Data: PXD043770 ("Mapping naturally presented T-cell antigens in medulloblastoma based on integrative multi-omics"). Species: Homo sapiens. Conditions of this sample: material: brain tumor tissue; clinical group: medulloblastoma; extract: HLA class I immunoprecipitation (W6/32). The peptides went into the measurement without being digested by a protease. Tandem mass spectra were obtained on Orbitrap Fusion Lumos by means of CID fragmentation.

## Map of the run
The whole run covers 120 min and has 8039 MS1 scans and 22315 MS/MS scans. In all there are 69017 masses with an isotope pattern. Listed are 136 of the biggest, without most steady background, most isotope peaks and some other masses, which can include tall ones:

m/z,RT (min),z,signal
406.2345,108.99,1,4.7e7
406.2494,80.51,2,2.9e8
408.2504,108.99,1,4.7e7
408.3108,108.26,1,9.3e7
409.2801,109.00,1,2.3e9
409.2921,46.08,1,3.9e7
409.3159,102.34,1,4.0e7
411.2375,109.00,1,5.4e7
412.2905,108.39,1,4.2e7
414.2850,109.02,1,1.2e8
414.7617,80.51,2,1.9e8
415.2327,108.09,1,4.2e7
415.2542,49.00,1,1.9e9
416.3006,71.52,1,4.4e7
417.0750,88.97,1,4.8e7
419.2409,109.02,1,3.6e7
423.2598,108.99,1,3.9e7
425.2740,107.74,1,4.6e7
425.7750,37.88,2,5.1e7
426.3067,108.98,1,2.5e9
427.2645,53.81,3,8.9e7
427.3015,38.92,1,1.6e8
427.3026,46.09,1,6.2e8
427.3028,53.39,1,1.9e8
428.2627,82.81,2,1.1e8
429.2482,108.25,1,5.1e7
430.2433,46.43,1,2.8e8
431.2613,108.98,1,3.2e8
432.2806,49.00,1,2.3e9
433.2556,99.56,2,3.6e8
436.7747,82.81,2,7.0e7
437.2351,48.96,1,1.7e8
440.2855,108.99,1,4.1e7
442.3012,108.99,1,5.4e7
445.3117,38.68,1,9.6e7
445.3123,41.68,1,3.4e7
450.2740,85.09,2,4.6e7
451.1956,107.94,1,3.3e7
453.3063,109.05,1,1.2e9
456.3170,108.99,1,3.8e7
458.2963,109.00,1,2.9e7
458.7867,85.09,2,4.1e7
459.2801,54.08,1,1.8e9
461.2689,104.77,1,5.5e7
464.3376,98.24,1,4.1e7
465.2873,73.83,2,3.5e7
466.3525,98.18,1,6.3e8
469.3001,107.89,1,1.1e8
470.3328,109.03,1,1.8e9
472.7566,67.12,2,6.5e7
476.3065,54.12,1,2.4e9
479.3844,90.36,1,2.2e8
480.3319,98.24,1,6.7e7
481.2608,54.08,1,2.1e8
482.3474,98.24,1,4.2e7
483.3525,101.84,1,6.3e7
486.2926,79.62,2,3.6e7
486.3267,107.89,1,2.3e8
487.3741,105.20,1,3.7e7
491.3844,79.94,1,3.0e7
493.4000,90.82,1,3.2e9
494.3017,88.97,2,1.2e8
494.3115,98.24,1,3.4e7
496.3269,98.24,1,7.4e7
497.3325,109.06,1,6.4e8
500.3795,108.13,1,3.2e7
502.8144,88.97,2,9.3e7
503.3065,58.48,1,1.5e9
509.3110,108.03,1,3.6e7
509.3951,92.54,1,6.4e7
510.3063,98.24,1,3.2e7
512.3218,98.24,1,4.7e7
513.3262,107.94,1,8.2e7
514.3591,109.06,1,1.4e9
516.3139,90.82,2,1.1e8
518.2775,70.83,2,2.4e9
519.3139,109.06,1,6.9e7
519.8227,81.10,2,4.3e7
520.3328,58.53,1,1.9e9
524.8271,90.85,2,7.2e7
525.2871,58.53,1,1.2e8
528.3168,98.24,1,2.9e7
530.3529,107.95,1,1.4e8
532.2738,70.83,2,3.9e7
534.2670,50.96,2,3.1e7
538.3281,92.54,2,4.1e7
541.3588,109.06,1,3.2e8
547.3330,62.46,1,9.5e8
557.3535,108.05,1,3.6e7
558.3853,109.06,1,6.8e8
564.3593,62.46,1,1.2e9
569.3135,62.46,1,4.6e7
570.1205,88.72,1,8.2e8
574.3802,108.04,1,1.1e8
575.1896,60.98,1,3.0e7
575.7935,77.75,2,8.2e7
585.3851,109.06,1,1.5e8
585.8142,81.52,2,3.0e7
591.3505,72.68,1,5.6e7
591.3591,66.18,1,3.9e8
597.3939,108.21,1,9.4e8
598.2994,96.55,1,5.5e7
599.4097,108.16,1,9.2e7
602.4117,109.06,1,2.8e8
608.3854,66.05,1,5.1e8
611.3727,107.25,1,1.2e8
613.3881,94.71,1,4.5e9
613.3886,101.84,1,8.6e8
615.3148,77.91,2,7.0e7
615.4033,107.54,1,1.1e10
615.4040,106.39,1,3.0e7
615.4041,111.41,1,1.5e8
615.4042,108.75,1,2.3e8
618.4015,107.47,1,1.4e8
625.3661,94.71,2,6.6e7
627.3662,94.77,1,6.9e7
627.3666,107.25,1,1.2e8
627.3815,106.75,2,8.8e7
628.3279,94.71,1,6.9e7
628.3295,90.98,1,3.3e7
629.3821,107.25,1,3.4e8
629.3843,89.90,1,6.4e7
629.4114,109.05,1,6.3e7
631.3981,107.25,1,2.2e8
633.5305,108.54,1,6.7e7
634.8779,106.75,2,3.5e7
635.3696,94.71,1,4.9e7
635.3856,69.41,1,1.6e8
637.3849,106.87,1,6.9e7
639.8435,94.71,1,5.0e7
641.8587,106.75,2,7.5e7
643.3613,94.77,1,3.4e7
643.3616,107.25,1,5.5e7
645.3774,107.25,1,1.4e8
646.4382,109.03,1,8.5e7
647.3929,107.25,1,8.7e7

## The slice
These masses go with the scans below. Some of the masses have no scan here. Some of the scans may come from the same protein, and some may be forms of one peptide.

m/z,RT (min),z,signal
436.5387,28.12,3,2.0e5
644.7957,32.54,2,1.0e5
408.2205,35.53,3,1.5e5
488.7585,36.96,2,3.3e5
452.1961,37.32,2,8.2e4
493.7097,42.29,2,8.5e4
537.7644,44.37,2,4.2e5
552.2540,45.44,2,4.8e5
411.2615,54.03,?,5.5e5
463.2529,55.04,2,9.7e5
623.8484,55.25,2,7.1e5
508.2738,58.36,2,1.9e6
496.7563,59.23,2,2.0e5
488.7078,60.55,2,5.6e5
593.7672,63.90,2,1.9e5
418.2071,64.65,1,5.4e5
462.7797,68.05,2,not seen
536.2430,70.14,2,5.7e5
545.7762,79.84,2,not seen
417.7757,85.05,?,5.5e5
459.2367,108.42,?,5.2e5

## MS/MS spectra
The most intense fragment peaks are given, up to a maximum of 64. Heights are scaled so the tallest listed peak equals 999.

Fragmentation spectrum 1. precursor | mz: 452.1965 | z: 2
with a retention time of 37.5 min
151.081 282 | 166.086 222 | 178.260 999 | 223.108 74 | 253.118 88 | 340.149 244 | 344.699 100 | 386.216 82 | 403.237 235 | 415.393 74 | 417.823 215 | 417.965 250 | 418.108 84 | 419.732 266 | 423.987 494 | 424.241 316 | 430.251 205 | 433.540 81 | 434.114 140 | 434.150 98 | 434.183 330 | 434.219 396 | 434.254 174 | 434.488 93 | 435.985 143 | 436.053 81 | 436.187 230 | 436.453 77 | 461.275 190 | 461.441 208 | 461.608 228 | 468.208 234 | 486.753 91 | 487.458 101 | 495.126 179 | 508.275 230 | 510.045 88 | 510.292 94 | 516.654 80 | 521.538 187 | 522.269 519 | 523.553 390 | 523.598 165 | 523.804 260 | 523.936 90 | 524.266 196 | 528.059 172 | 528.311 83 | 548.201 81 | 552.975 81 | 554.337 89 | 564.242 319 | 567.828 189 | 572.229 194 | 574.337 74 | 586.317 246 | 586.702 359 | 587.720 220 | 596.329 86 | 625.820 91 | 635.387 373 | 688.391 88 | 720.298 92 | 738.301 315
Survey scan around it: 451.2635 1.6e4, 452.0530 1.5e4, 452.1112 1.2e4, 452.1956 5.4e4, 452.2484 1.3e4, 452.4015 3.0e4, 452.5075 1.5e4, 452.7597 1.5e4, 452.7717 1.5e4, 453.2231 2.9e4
Suggested sequence: SYGQQSSF, 0.90
Peak annotations: y(1) = 166.086; a(2) = 223.108; y(2) = 253.118; y(3) = 340.149; b(4) = 436.187; y(4) = 468.208; b(5) = 564.242; b(7)-H2O = 720.298; b(7) = 738.301

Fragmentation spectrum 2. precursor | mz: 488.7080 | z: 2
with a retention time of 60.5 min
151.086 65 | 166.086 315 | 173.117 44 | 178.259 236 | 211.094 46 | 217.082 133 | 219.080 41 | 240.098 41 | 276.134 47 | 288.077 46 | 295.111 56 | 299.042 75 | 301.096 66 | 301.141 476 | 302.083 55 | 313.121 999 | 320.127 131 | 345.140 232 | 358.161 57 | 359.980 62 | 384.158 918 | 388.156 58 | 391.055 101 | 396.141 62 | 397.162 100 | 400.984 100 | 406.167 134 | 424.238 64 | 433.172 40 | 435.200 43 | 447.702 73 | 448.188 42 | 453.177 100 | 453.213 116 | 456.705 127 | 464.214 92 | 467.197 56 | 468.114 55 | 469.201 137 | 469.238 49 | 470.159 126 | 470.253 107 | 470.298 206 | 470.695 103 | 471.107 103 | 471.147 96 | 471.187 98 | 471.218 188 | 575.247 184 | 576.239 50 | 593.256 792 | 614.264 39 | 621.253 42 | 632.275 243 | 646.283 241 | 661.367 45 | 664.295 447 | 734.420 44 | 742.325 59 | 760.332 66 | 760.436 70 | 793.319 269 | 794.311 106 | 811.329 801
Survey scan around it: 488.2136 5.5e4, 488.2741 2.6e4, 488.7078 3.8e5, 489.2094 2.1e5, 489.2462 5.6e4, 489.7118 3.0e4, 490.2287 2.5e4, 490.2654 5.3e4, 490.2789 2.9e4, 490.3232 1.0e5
Suggested sequence: SEQFTAM(ox)F, 0.99
Peak annotations: y(1) = 166.086; b(2) = 217.082; int AM(ox) = 219.080; int QF = 276.134; y(2)-H2O = 295.111; y(2) = 313.121; int TAM(ox) = 320.127; b(3) = 345.140; y(3) = 384.158; parent-CH4SO^2 = 456.705; y(4)-H2O = 467.197; b(5)-H2O = 575.247; b(5) = 593.256; y(5)-H2O = 614.264; y(5) = 632.275; b(6)-H2O = 646.283; b(6) = 664.295; y(6)-H2O = 742.325; y(6) = 760.332; b(7)-H2O = 793.319; b(7) = 811.329

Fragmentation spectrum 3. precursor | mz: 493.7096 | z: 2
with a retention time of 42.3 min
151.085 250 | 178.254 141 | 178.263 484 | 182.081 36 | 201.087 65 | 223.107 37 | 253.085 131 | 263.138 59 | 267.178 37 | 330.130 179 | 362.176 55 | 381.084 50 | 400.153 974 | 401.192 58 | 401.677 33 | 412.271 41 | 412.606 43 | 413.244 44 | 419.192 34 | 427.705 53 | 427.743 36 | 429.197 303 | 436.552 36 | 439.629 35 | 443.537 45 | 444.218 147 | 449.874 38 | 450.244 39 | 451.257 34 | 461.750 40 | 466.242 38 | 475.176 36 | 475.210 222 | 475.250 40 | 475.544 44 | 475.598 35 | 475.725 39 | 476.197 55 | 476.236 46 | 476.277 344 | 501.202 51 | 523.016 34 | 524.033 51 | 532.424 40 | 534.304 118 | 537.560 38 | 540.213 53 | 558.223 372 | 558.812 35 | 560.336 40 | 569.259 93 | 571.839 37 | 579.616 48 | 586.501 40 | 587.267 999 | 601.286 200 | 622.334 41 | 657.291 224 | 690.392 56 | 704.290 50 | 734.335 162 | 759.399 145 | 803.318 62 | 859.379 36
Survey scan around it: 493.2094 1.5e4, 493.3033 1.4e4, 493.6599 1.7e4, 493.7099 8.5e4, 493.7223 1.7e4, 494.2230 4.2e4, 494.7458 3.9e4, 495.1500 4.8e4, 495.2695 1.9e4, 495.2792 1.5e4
Suggested sequence: AEEVGTFSM(ox), 0.99
Peak annotations: b(2) = 201.087; y(2) = 253.085; b(3) = 330.130; y(3) = 400.153; b(4) = 429.197; y(4) = 501.202; y(5)-H2O = 540.213; y(5) = 558.223; b(6)-H2O = 569.259; b(6) = 587.267; y(6) = 657.291; b(7) = 734.335

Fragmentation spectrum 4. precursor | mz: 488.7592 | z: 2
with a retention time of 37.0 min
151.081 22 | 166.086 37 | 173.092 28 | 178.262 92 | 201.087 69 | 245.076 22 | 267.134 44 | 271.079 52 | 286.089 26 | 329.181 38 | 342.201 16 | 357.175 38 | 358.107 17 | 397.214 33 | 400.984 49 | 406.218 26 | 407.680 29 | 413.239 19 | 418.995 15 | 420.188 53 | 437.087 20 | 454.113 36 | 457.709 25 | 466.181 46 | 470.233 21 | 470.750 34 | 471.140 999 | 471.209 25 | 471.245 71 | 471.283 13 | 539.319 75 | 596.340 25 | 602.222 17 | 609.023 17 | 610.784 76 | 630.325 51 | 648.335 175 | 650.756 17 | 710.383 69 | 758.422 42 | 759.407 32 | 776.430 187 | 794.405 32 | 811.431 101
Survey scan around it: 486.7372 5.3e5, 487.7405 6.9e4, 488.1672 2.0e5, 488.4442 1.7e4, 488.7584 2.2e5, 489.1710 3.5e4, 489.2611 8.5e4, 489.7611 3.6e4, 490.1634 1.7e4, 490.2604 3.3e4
Suggested sequence: AEKPIGNTF, 0.99
Peak annotations: y(1) = 166.086; a(2) = 173.092; b(2) = 201.087; y(2) = 267.134; b(3) = 329.181; b(8)-H2O^2 = 397.214; b(8)^2 = 406.218; y(4)-H2O = 420.188; b(5) = 539.319; b(6) = 596.340; y(6)-H2O = 630.325; y(6) = 648.335; b(7) = 710.383; y(7)-H2O = 758.422; y(7)-NH3 = 759.407; y(7) = 776.430; b(8)-NH3 = 794.405; b(8) = 811.431

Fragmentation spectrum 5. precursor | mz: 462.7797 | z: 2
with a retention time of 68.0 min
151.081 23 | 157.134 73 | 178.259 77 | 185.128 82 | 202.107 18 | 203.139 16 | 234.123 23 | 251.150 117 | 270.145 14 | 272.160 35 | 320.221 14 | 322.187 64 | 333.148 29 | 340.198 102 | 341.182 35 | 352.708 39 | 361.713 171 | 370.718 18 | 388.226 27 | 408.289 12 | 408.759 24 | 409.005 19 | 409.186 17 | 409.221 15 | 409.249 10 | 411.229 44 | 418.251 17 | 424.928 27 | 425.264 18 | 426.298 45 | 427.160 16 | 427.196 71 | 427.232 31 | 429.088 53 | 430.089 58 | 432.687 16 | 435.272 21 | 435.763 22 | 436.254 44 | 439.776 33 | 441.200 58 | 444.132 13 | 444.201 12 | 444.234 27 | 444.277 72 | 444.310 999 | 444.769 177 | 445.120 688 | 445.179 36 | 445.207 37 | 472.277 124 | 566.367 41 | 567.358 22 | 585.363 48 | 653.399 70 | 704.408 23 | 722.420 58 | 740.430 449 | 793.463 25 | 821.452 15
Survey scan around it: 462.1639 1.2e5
Suggested sequence: ALSSLIHAL, 0.99
Peak annotations: a(2) = 157.134; b(2) = 185.128; y(2) = 203.139; b(3) = 272.160; y(3)-H2O = 322.187; y(3) = 340.198; b(4)-H2O = 341.182; b(7)-H2O^2 = 352.708; b(7)^2 = 361.713; y(7)^2 = 370.718; b(8)-H2O^2 = 388.226; y(8)-H2O^2 = 418.251; y(4)-H2O = 435.272; b(5) = 472.277; y(5) = 566.367; b(6) = 585.363; y(6) = 653.399; b(7)-H2O = 704.408; b(7) = 722.420; y(7) = 740.430; b(8) = 793.463

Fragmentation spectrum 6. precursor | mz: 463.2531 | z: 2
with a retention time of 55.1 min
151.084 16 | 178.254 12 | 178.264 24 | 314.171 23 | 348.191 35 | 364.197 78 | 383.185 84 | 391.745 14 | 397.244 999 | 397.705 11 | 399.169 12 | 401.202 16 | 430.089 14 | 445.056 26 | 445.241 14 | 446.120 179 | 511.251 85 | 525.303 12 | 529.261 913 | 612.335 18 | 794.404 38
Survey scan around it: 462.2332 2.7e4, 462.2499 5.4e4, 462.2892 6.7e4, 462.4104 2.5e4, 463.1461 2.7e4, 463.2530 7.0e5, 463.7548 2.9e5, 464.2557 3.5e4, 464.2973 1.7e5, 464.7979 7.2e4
Suggested sequence: AEISQPPAL, 0.99
Peak annotations: b(3) = 314.171; y(4) = 397.244; b(4) = 401.202; b(5)-H2O = 511.251; y(5) = 525.303; b(5) = 529.261; y(6) = 612.335; b(8) = 794.404

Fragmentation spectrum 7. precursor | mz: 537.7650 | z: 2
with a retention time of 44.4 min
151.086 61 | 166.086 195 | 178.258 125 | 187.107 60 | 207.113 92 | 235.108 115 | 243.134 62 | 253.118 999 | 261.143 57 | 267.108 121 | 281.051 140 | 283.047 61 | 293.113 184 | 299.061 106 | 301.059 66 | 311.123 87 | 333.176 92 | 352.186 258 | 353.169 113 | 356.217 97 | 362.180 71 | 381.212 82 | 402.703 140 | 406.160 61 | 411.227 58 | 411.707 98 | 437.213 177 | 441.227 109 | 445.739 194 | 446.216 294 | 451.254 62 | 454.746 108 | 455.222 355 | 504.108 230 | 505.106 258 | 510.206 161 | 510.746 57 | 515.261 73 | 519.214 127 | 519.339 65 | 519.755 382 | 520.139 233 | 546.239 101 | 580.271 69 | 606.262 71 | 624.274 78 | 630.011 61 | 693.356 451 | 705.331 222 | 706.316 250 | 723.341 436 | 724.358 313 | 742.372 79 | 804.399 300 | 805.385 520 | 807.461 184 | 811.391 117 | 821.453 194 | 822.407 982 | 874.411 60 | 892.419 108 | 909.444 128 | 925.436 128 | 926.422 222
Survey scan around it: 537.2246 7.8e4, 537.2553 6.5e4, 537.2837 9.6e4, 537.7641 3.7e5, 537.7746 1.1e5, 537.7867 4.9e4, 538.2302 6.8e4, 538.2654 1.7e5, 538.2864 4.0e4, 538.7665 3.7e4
Suggested sequence: QEGHTAVVSF, 0.90
Peak annotations: y(1) = 166.086; int VS = 187.107; y(2)-H2O = 235.108; y(2) = 253.118; y(3) = 352.186; b(7)-H2O^2 = 353.169; b(8)-H2O^2 = 402.703; b(8)^2 = 411.707; b(9)-H2O^2 = 446.216; y(4) = 451.254; b(9)^2 = 455.222; b(6)-H2O = 606.262; b(6) = 624.274; b(7)-H2O = 705.331; b(7)-NH3 = 706.316; b(7) = 723.341; b(8)-H2O = 804.399; b(8)-NH3 = 805.385; b(8) = 822.407; b(9)-NH3 = 892.419; b(9) = 909.444
Probably mixed in: HEIEALKSF/2 at m/z 537.28, with b(2) = 267.108; y(3) = 381.212; b(5) = 580.271; b(6) = 693.356; y(7) = 807.461; b(7) = 821.453

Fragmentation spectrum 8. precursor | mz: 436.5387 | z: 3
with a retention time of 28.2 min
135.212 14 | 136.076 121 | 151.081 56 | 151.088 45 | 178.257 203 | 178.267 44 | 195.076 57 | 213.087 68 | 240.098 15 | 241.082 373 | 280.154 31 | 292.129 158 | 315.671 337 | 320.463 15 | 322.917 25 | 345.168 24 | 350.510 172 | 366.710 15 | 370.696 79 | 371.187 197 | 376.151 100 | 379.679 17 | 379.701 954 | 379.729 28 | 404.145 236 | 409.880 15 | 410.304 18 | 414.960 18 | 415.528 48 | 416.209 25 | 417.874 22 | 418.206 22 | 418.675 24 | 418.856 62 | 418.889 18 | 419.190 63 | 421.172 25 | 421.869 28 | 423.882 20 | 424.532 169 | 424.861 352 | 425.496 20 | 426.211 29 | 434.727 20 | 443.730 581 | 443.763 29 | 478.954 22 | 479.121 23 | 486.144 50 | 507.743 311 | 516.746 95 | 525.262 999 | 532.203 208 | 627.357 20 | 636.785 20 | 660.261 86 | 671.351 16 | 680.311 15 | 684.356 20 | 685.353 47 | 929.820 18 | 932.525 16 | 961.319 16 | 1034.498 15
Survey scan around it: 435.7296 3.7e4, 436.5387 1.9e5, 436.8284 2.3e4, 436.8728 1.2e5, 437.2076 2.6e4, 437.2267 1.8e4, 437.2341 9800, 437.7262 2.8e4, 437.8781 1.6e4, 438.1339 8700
Suggested sequence: EEYQQAQHKF, 0.99
Peak annotations: immonium Y = 136.076; b(2)-H2O = 241.082; y(4)^2 = 280.154; int YQ = 292.129; y(5)^2 = 315.671; y(8)^3 = 350.510; y(6)-NH3^2 = 371.187; y(6)^2 = 379.701; b(3)-H2O = 404.145; int EYQ = 421.172; y(7)^2 = 443.730; y(8)-NH3^2 = 516.746; y(8)^2 = 525.262; b(4)-H2O = 532.203; b(5)-H2O = 660.261

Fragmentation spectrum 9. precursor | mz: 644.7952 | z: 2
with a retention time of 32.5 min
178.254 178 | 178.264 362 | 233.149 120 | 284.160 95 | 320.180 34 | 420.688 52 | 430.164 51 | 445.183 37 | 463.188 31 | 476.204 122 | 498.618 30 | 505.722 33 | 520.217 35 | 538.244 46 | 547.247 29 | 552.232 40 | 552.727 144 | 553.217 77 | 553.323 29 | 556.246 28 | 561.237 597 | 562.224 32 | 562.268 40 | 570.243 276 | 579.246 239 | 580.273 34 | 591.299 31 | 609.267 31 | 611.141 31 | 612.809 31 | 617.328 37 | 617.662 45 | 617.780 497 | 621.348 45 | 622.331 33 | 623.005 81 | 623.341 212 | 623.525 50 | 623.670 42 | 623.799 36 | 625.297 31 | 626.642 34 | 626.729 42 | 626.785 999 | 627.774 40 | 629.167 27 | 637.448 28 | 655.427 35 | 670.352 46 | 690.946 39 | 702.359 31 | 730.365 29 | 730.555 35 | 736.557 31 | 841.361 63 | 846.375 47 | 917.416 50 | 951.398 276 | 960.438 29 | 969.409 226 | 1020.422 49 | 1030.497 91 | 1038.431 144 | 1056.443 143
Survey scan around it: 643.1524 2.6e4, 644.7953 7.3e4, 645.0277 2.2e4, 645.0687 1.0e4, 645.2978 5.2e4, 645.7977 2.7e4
Suggested sequence: EEIAHNM(ox)QSTL, 0.99
Peak annotations: y(2) = 233.149; y(3) = 320.180; b(8)-H2O^2 = 476.204; b(9)-NH3^2 = 520.217; b(5)-H2O = 562.268; b(10)-H2O^2 = 570.243; b(10)^2 = 579.246; b(5) = 580.273; b(7) = 841.361; y(7) = 846.375; y(8) = 917.416; b(8)-H2O = 951.398; b(8) = 969.409; y(9) = 1030.497; b(9)-H2O = 1038.431; b(9) = 1056.443

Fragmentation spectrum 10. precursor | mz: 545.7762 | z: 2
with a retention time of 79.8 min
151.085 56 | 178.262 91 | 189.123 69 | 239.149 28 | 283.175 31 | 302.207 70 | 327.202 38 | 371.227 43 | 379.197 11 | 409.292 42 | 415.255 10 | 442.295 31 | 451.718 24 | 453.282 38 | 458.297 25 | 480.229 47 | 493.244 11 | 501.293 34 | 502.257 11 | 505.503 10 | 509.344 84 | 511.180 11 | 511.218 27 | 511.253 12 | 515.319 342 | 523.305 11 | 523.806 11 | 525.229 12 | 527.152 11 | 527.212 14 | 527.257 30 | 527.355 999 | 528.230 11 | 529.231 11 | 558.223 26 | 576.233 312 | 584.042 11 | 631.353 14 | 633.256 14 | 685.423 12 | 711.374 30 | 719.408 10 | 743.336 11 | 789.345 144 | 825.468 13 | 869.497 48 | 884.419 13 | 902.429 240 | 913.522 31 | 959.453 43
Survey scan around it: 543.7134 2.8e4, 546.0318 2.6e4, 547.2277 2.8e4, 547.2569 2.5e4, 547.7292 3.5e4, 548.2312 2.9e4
Suggested sequence: EEM(ox)GIGGVLGL, 0.99
Peak annotations: y(2) = 189.123; y(3) = 302.207; int IGGV = 327.202; y(5) = 458.297; y(6) = 515.319; b(5)-H2O = 558.223; b(5) = 576.233; b(6) = 633.256; y(8) = 685.423; b(8) = 789.345; b(9)-H2O = 884.419; b(9) = 902.429; b(10) = 959.453

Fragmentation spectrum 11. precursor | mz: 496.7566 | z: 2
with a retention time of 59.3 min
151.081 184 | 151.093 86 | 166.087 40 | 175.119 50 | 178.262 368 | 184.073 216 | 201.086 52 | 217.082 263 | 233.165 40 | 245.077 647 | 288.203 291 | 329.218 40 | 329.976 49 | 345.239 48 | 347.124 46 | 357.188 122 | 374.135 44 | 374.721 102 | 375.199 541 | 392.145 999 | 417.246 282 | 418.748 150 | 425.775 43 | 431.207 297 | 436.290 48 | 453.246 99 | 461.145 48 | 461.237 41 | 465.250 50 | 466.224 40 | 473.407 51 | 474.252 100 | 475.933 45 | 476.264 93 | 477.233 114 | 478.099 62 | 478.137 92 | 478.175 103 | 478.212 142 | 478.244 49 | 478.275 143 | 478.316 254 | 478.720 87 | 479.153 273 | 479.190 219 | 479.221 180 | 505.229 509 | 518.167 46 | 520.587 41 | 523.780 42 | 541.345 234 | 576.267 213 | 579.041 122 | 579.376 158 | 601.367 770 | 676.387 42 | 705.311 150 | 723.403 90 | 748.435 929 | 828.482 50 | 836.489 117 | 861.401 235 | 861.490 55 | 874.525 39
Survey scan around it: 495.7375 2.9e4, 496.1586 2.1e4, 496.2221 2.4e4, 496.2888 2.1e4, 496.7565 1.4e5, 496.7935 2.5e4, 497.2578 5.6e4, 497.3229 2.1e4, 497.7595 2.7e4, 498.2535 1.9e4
Suggested sequence: DEFIAERL, 0.99
Peak annotations: int AE = 201.086; a(2) = 217.082; b(2) = 245.077; y(2) = 288.203; int AER = 357.188; b(3)-H2O = 374.135; y(6)^2 = 374.721; b(3) = 392.145; y(3) = 417.246; b(7)^2 = 431.207; int EFIA = 461.237; a(4) = 477.233; b(4) = 505.229; b(5) = 576.267; y(5) = 601.367; b(6) = 705.311; y(6) = 748.435

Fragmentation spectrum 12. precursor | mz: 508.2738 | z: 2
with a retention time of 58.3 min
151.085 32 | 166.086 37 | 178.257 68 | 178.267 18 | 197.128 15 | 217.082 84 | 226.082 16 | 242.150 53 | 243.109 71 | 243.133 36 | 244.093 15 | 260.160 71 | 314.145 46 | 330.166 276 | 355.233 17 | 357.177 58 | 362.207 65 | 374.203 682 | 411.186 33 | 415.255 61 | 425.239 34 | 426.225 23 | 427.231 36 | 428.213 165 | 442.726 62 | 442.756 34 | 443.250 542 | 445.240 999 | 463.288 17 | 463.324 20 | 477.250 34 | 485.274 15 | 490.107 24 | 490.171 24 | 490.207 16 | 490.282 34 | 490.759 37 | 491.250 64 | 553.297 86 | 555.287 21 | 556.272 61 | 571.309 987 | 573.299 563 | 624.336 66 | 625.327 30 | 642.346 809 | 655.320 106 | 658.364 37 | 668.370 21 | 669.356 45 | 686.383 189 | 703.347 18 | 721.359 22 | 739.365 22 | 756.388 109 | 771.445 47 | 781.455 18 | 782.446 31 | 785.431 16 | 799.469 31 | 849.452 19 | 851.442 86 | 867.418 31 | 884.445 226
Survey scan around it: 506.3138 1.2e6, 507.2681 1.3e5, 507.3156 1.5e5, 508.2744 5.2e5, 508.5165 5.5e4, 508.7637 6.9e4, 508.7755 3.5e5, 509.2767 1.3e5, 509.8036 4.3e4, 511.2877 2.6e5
Suggested sequence: SEILQANQL, 0.99
Peak annotations: b(2) = 217.082; y(2)-H2O = 242.150; int NQ = 243.109; y(2)-NH3 = 243.133; y(2) = 260.160; int QAN = 314.145; b(3) = 330.166; int ILQ = 355.233; y(3)-NH3 = 357.177; y(3) = 374.203; a(4) = 415.255; b(4)-H2O = 425.239; y(4)-H2O = 427.231; y(4)-NH3 = 428.213; b(4) = 443.250; y(4) = 445.240; b(5)-H2O = 553.297; y(5)-NH3 = 556.272; b(5) = 571.309; y(5) = 573.299; b(6)-H2O = 624.336; b(6) = 642.346; y(6)-NH3 = 669.356; y(6) = 686.383; b(7)-NH3 = 739.365; b(7) = 756.388; y(7)-NH3 = 782.446; y(7) = 799.469; b(8)-NH3 = 867.418; b(8) = 884.445

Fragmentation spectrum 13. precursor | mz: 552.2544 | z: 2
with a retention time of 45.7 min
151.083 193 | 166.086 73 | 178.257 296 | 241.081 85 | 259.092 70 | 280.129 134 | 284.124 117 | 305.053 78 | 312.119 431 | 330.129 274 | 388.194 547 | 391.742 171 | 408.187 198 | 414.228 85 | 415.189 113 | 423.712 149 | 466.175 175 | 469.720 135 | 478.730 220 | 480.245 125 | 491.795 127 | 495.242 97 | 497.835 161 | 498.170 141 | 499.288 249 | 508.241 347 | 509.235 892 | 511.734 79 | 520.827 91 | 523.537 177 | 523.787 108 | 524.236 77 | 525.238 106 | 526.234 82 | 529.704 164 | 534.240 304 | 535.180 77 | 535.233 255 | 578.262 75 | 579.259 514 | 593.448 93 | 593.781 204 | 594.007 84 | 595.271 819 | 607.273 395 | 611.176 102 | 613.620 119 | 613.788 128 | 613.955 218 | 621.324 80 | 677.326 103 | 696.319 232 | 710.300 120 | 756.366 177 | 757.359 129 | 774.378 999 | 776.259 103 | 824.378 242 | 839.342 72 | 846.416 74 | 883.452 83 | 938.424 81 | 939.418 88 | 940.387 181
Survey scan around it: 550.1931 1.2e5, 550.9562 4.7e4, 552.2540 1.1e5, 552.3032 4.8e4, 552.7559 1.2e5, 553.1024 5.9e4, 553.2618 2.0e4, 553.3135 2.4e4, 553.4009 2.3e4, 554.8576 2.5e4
Suggested sequence: EEAPPATQNF, 0.99
Peak annotations: y(1) = 166.086; b(2)-H2O = 241.081; b(2) = 259.092; y(2) = 280.129; b(3)-H2O = 312.119; b(3) = 330.129; y(3) = 408.187; y(4) = 509.235; b(5) = 524.236; b(6) = 595.271; y(6) = 677.326; b(7) = 696.319; y(7)-H2O = 756.366; y(7) = 774.378; b(8) = 824.378; b(9) = 938.424

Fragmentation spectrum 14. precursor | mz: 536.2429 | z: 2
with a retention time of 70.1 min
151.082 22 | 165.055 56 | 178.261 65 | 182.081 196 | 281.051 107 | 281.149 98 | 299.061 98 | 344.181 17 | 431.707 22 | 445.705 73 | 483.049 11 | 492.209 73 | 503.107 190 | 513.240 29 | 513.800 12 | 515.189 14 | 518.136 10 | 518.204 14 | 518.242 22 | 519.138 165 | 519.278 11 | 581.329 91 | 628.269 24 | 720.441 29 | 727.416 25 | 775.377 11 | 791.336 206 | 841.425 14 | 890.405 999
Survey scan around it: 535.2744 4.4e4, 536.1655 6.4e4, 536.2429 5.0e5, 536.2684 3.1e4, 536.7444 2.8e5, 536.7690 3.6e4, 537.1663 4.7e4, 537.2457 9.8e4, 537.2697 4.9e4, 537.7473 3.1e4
Suggested sequence: DDFHIYVY, 0.99
Peak annotations: y(1) = 182.081; y(2) = 281.149; b(7)^2 = 445.705; b(4) = 515.189; b(5) = 628.269; b(6) = 791.336; y(6) = 841.425; b(7) = 890.405

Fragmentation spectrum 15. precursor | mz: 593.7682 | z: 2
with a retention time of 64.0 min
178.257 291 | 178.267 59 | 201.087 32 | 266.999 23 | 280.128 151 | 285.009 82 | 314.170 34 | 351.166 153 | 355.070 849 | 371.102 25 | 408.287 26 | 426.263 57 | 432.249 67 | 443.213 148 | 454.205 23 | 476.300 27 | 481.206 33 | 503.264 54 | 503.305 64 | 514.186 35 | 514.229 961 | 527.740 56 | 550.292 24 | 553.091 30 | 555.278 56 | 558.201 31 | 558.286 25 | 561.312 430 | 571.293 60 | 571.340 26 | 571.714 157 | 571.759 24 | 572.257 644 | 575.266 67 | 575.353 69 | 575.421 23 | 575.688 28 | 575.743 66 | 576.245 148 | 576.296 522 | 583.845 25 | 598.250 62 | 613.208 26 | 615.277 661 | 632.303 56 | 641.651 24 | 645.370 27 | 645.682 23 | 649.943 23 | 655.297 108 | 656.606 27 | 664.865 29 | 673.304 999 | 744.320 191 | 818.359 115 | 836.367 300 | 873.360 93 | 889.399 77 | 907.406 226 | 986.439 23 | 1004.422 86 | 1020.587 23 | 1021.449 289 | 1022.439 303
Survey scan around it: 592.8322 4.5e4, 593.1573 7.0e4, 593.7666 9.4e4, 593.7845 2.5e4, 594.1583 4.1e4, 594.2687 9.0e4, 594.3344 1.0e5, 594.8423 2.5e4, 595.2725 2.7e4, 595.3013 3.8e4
Suggested sequence: AEIEETYANF, 0.99
Peak annotations: b(2) = 201.087; y(2) = 280.128; b(3) = 314.170; y(3) = 351.166; b(4) = 443.213; y(4) = 514.229; b(5) = 572.257; y(5)-NH3 = 598.250; y(5) = 615.277; b(6)-H2O = 655.297; b(6) = 673.304; y(6) = 744.320; b(7)-H2O = 818.359; b(7) = 836.367; y(7) = 873.360; b(8)-H2O = 889.399; b(8) = 907.406; y(8) = 986.439; b(9)-NH3 = 1004.422; b(9) = 1021.449

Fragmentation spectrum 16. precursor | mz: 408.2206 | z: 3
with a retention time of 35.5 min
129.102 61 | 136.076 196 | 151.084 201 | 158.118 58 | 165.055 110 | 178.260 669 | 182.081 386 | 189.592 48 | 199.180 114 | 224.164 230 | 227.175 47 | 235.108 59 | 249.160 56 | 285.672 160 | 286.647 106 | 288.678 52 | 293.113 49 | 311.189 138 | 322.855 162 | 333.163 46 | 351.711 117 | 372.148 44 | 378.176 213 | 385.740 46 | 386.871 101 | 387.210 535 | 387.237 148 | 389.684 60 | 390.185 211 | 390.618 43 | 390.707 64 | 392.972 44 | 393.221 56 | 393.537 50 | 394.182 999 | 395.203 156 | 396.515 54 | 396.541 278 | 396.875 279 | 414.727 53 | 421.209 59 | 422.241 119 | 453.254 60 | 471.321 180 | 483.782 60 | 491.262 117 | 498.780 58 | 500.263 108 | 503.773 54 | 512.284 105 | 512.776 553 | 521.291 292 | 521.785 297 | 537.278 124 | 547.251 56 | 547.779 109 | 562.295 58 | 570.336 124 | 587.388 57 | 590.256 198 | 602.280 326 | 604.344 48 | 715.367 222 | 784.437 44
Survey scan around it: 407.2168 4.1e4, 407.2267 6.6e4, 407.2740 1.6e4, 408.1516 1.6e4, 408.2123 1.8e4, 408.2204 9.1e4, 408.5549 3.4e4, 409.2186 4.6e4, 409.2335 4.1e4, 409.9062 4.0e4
Suggested sequence: KEHLLKYEY, 0.99
Peak annotations: immonium Y = 136.076; y(1) = 182.081; b(3)-NH3^2 = 189.592; y(2)-H2O = 293.113; b(5)^2 = 311.189; b(3)-NH3 = 378.176; b(3) = 395.203; y(6)^2 = 414.727; int KYE = 421.209; b(4)-NH3 = 491.262; b(8)-H2O^2 = 512.284; b(8)-NH3^2 = 512.776; b(8)^2 = 521.291; y(8)^2 = 547.779; y(4) = 602.280; b(5)-NH3 = 604.344; y(5) = 715.367

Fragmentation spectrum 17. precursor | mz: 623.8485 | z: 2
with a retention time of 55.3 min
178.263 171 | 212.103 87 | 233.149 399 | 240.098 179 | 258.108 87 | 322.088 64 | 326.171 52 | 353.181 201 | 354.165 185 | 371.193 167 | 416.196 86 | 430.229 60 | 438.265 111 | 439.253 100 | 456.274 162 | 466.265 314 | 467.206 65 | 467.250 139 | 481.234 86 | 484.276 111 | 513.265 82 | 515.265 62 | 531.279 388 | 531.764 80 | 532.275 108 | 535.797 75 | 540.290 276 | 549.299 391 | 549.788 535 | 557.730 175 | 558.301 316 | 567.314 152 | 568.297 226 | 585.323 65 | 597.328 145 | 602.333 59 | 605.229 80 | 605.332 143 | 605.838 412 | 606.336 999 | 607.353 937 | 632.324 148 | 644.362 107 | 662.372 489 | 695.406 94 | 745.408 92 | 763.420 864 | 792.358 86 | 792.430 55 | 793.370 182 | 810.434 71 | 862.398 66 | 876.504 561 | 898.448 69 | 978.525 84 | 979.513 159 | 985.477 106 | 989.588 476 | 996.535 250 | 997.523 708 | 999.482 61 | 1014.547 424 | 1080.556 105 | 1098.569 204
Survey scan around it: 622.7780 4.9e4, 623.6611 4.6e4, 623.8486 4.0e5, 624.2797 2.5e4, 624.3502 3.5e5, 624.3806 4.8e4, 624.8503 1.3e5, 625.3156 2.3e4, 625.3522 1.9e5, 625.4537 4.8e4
Suggested sequence: QEILTKDSVTI, 0.99
Peak annotations: y(2) = 233.149; b(2)-H2O = 240.098; b(2) = 258.108; b(3)-H2O = 353.181; b(3)-NH3 = 354.165; b(3) = 371.193; int KDSV = 430.229; b(4)-H2O = 466.265; b(4)-NH3 = 467.250; b(4) = 484.276; b(10)-H2O^2 = 549.299; b(10)-NH3^2 = 549.788; b(10)^2 = 558.301; b(5)-H2O = 567.314; b(5)-NH3 = 568.297; b(5) = 585.323; y(6)-H2O = 644.362; y(6) = 662.372; b(6)-H2O = 695.406; y(7)-H2O = 745.408; y(7) = 763.420; b(7)-H2O = 810.434; y(8) = 876.504; b(8)-NH3 = 898.448; y(9) = 989.588; b(9)-H2O = 996.535; b(9)-NH3 = 997.523; b(9) = 1014.547; b(10)-NH3 = 1098.569

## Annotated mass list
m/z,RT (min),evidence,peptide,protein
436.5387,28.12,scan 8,EEYQQAQHKF,TCF25
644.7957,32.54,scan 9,EEIAHNM(ox)QSTL,STOM
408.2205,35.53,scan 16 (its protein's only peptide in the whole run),KEHLLKYEY,WDR1 (rests on one peptide)
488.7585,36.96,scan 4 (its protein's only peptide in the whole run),AEKPIGNTF,SH3D19 (rests on one peptide)
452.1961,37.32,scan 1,SYGQQSSF,EWSR1
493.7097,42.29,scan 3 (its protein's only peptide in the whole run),AEEVGTFSM(ox),NUP50 (rests on one peptide)
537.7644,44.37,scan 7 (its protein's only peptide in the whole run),QEGHTAVVSF,CDKN2D (rests on one peptide)
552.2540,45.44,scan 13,EEAPPATQNF,PTPA
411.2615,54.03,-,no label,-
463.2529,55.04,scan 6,AEISQPPAL,TCF25
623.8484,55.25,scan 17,QEILTKDSVTI,STOM
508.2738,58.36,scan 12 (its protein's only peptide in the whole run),SEILQANQL,TBC1D23 (rests on one peptide)
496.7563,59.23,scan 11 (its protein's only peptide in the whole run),DEFIAERL,RALGAPA1 (rests on one peptide)
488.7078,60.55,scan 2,SEQFTAM(ox)F,TUBB (or a close relative)
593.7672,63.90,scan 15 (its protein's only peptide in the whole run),AEIEETYANF,ATL2 (rests on one peptide)
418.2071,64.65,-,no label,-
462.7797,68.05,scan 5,ALSSLIHAL,XRCC5
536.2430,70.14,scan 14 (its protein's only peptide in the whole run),DDFHIYVY,SPIN1 (or a close relative) (rests on one peptide)
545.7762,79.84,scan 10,EEM(ox)GIGGVLGL,ACLY
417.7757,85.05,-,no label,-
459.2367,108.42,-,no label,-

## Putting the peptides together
- Scans 6 and 8: 2 peptides of Ribosome quality control complex subunit TCF25 (TCF25, Q9BQ70). These scans cover residues 254-263 and 487-495 of its 676 residues.
- Scans 9 and 17: 2 peptides of Stomatin (STOM, P27105). These scans cover residues 106-116 and 168-178 of its 288 residues.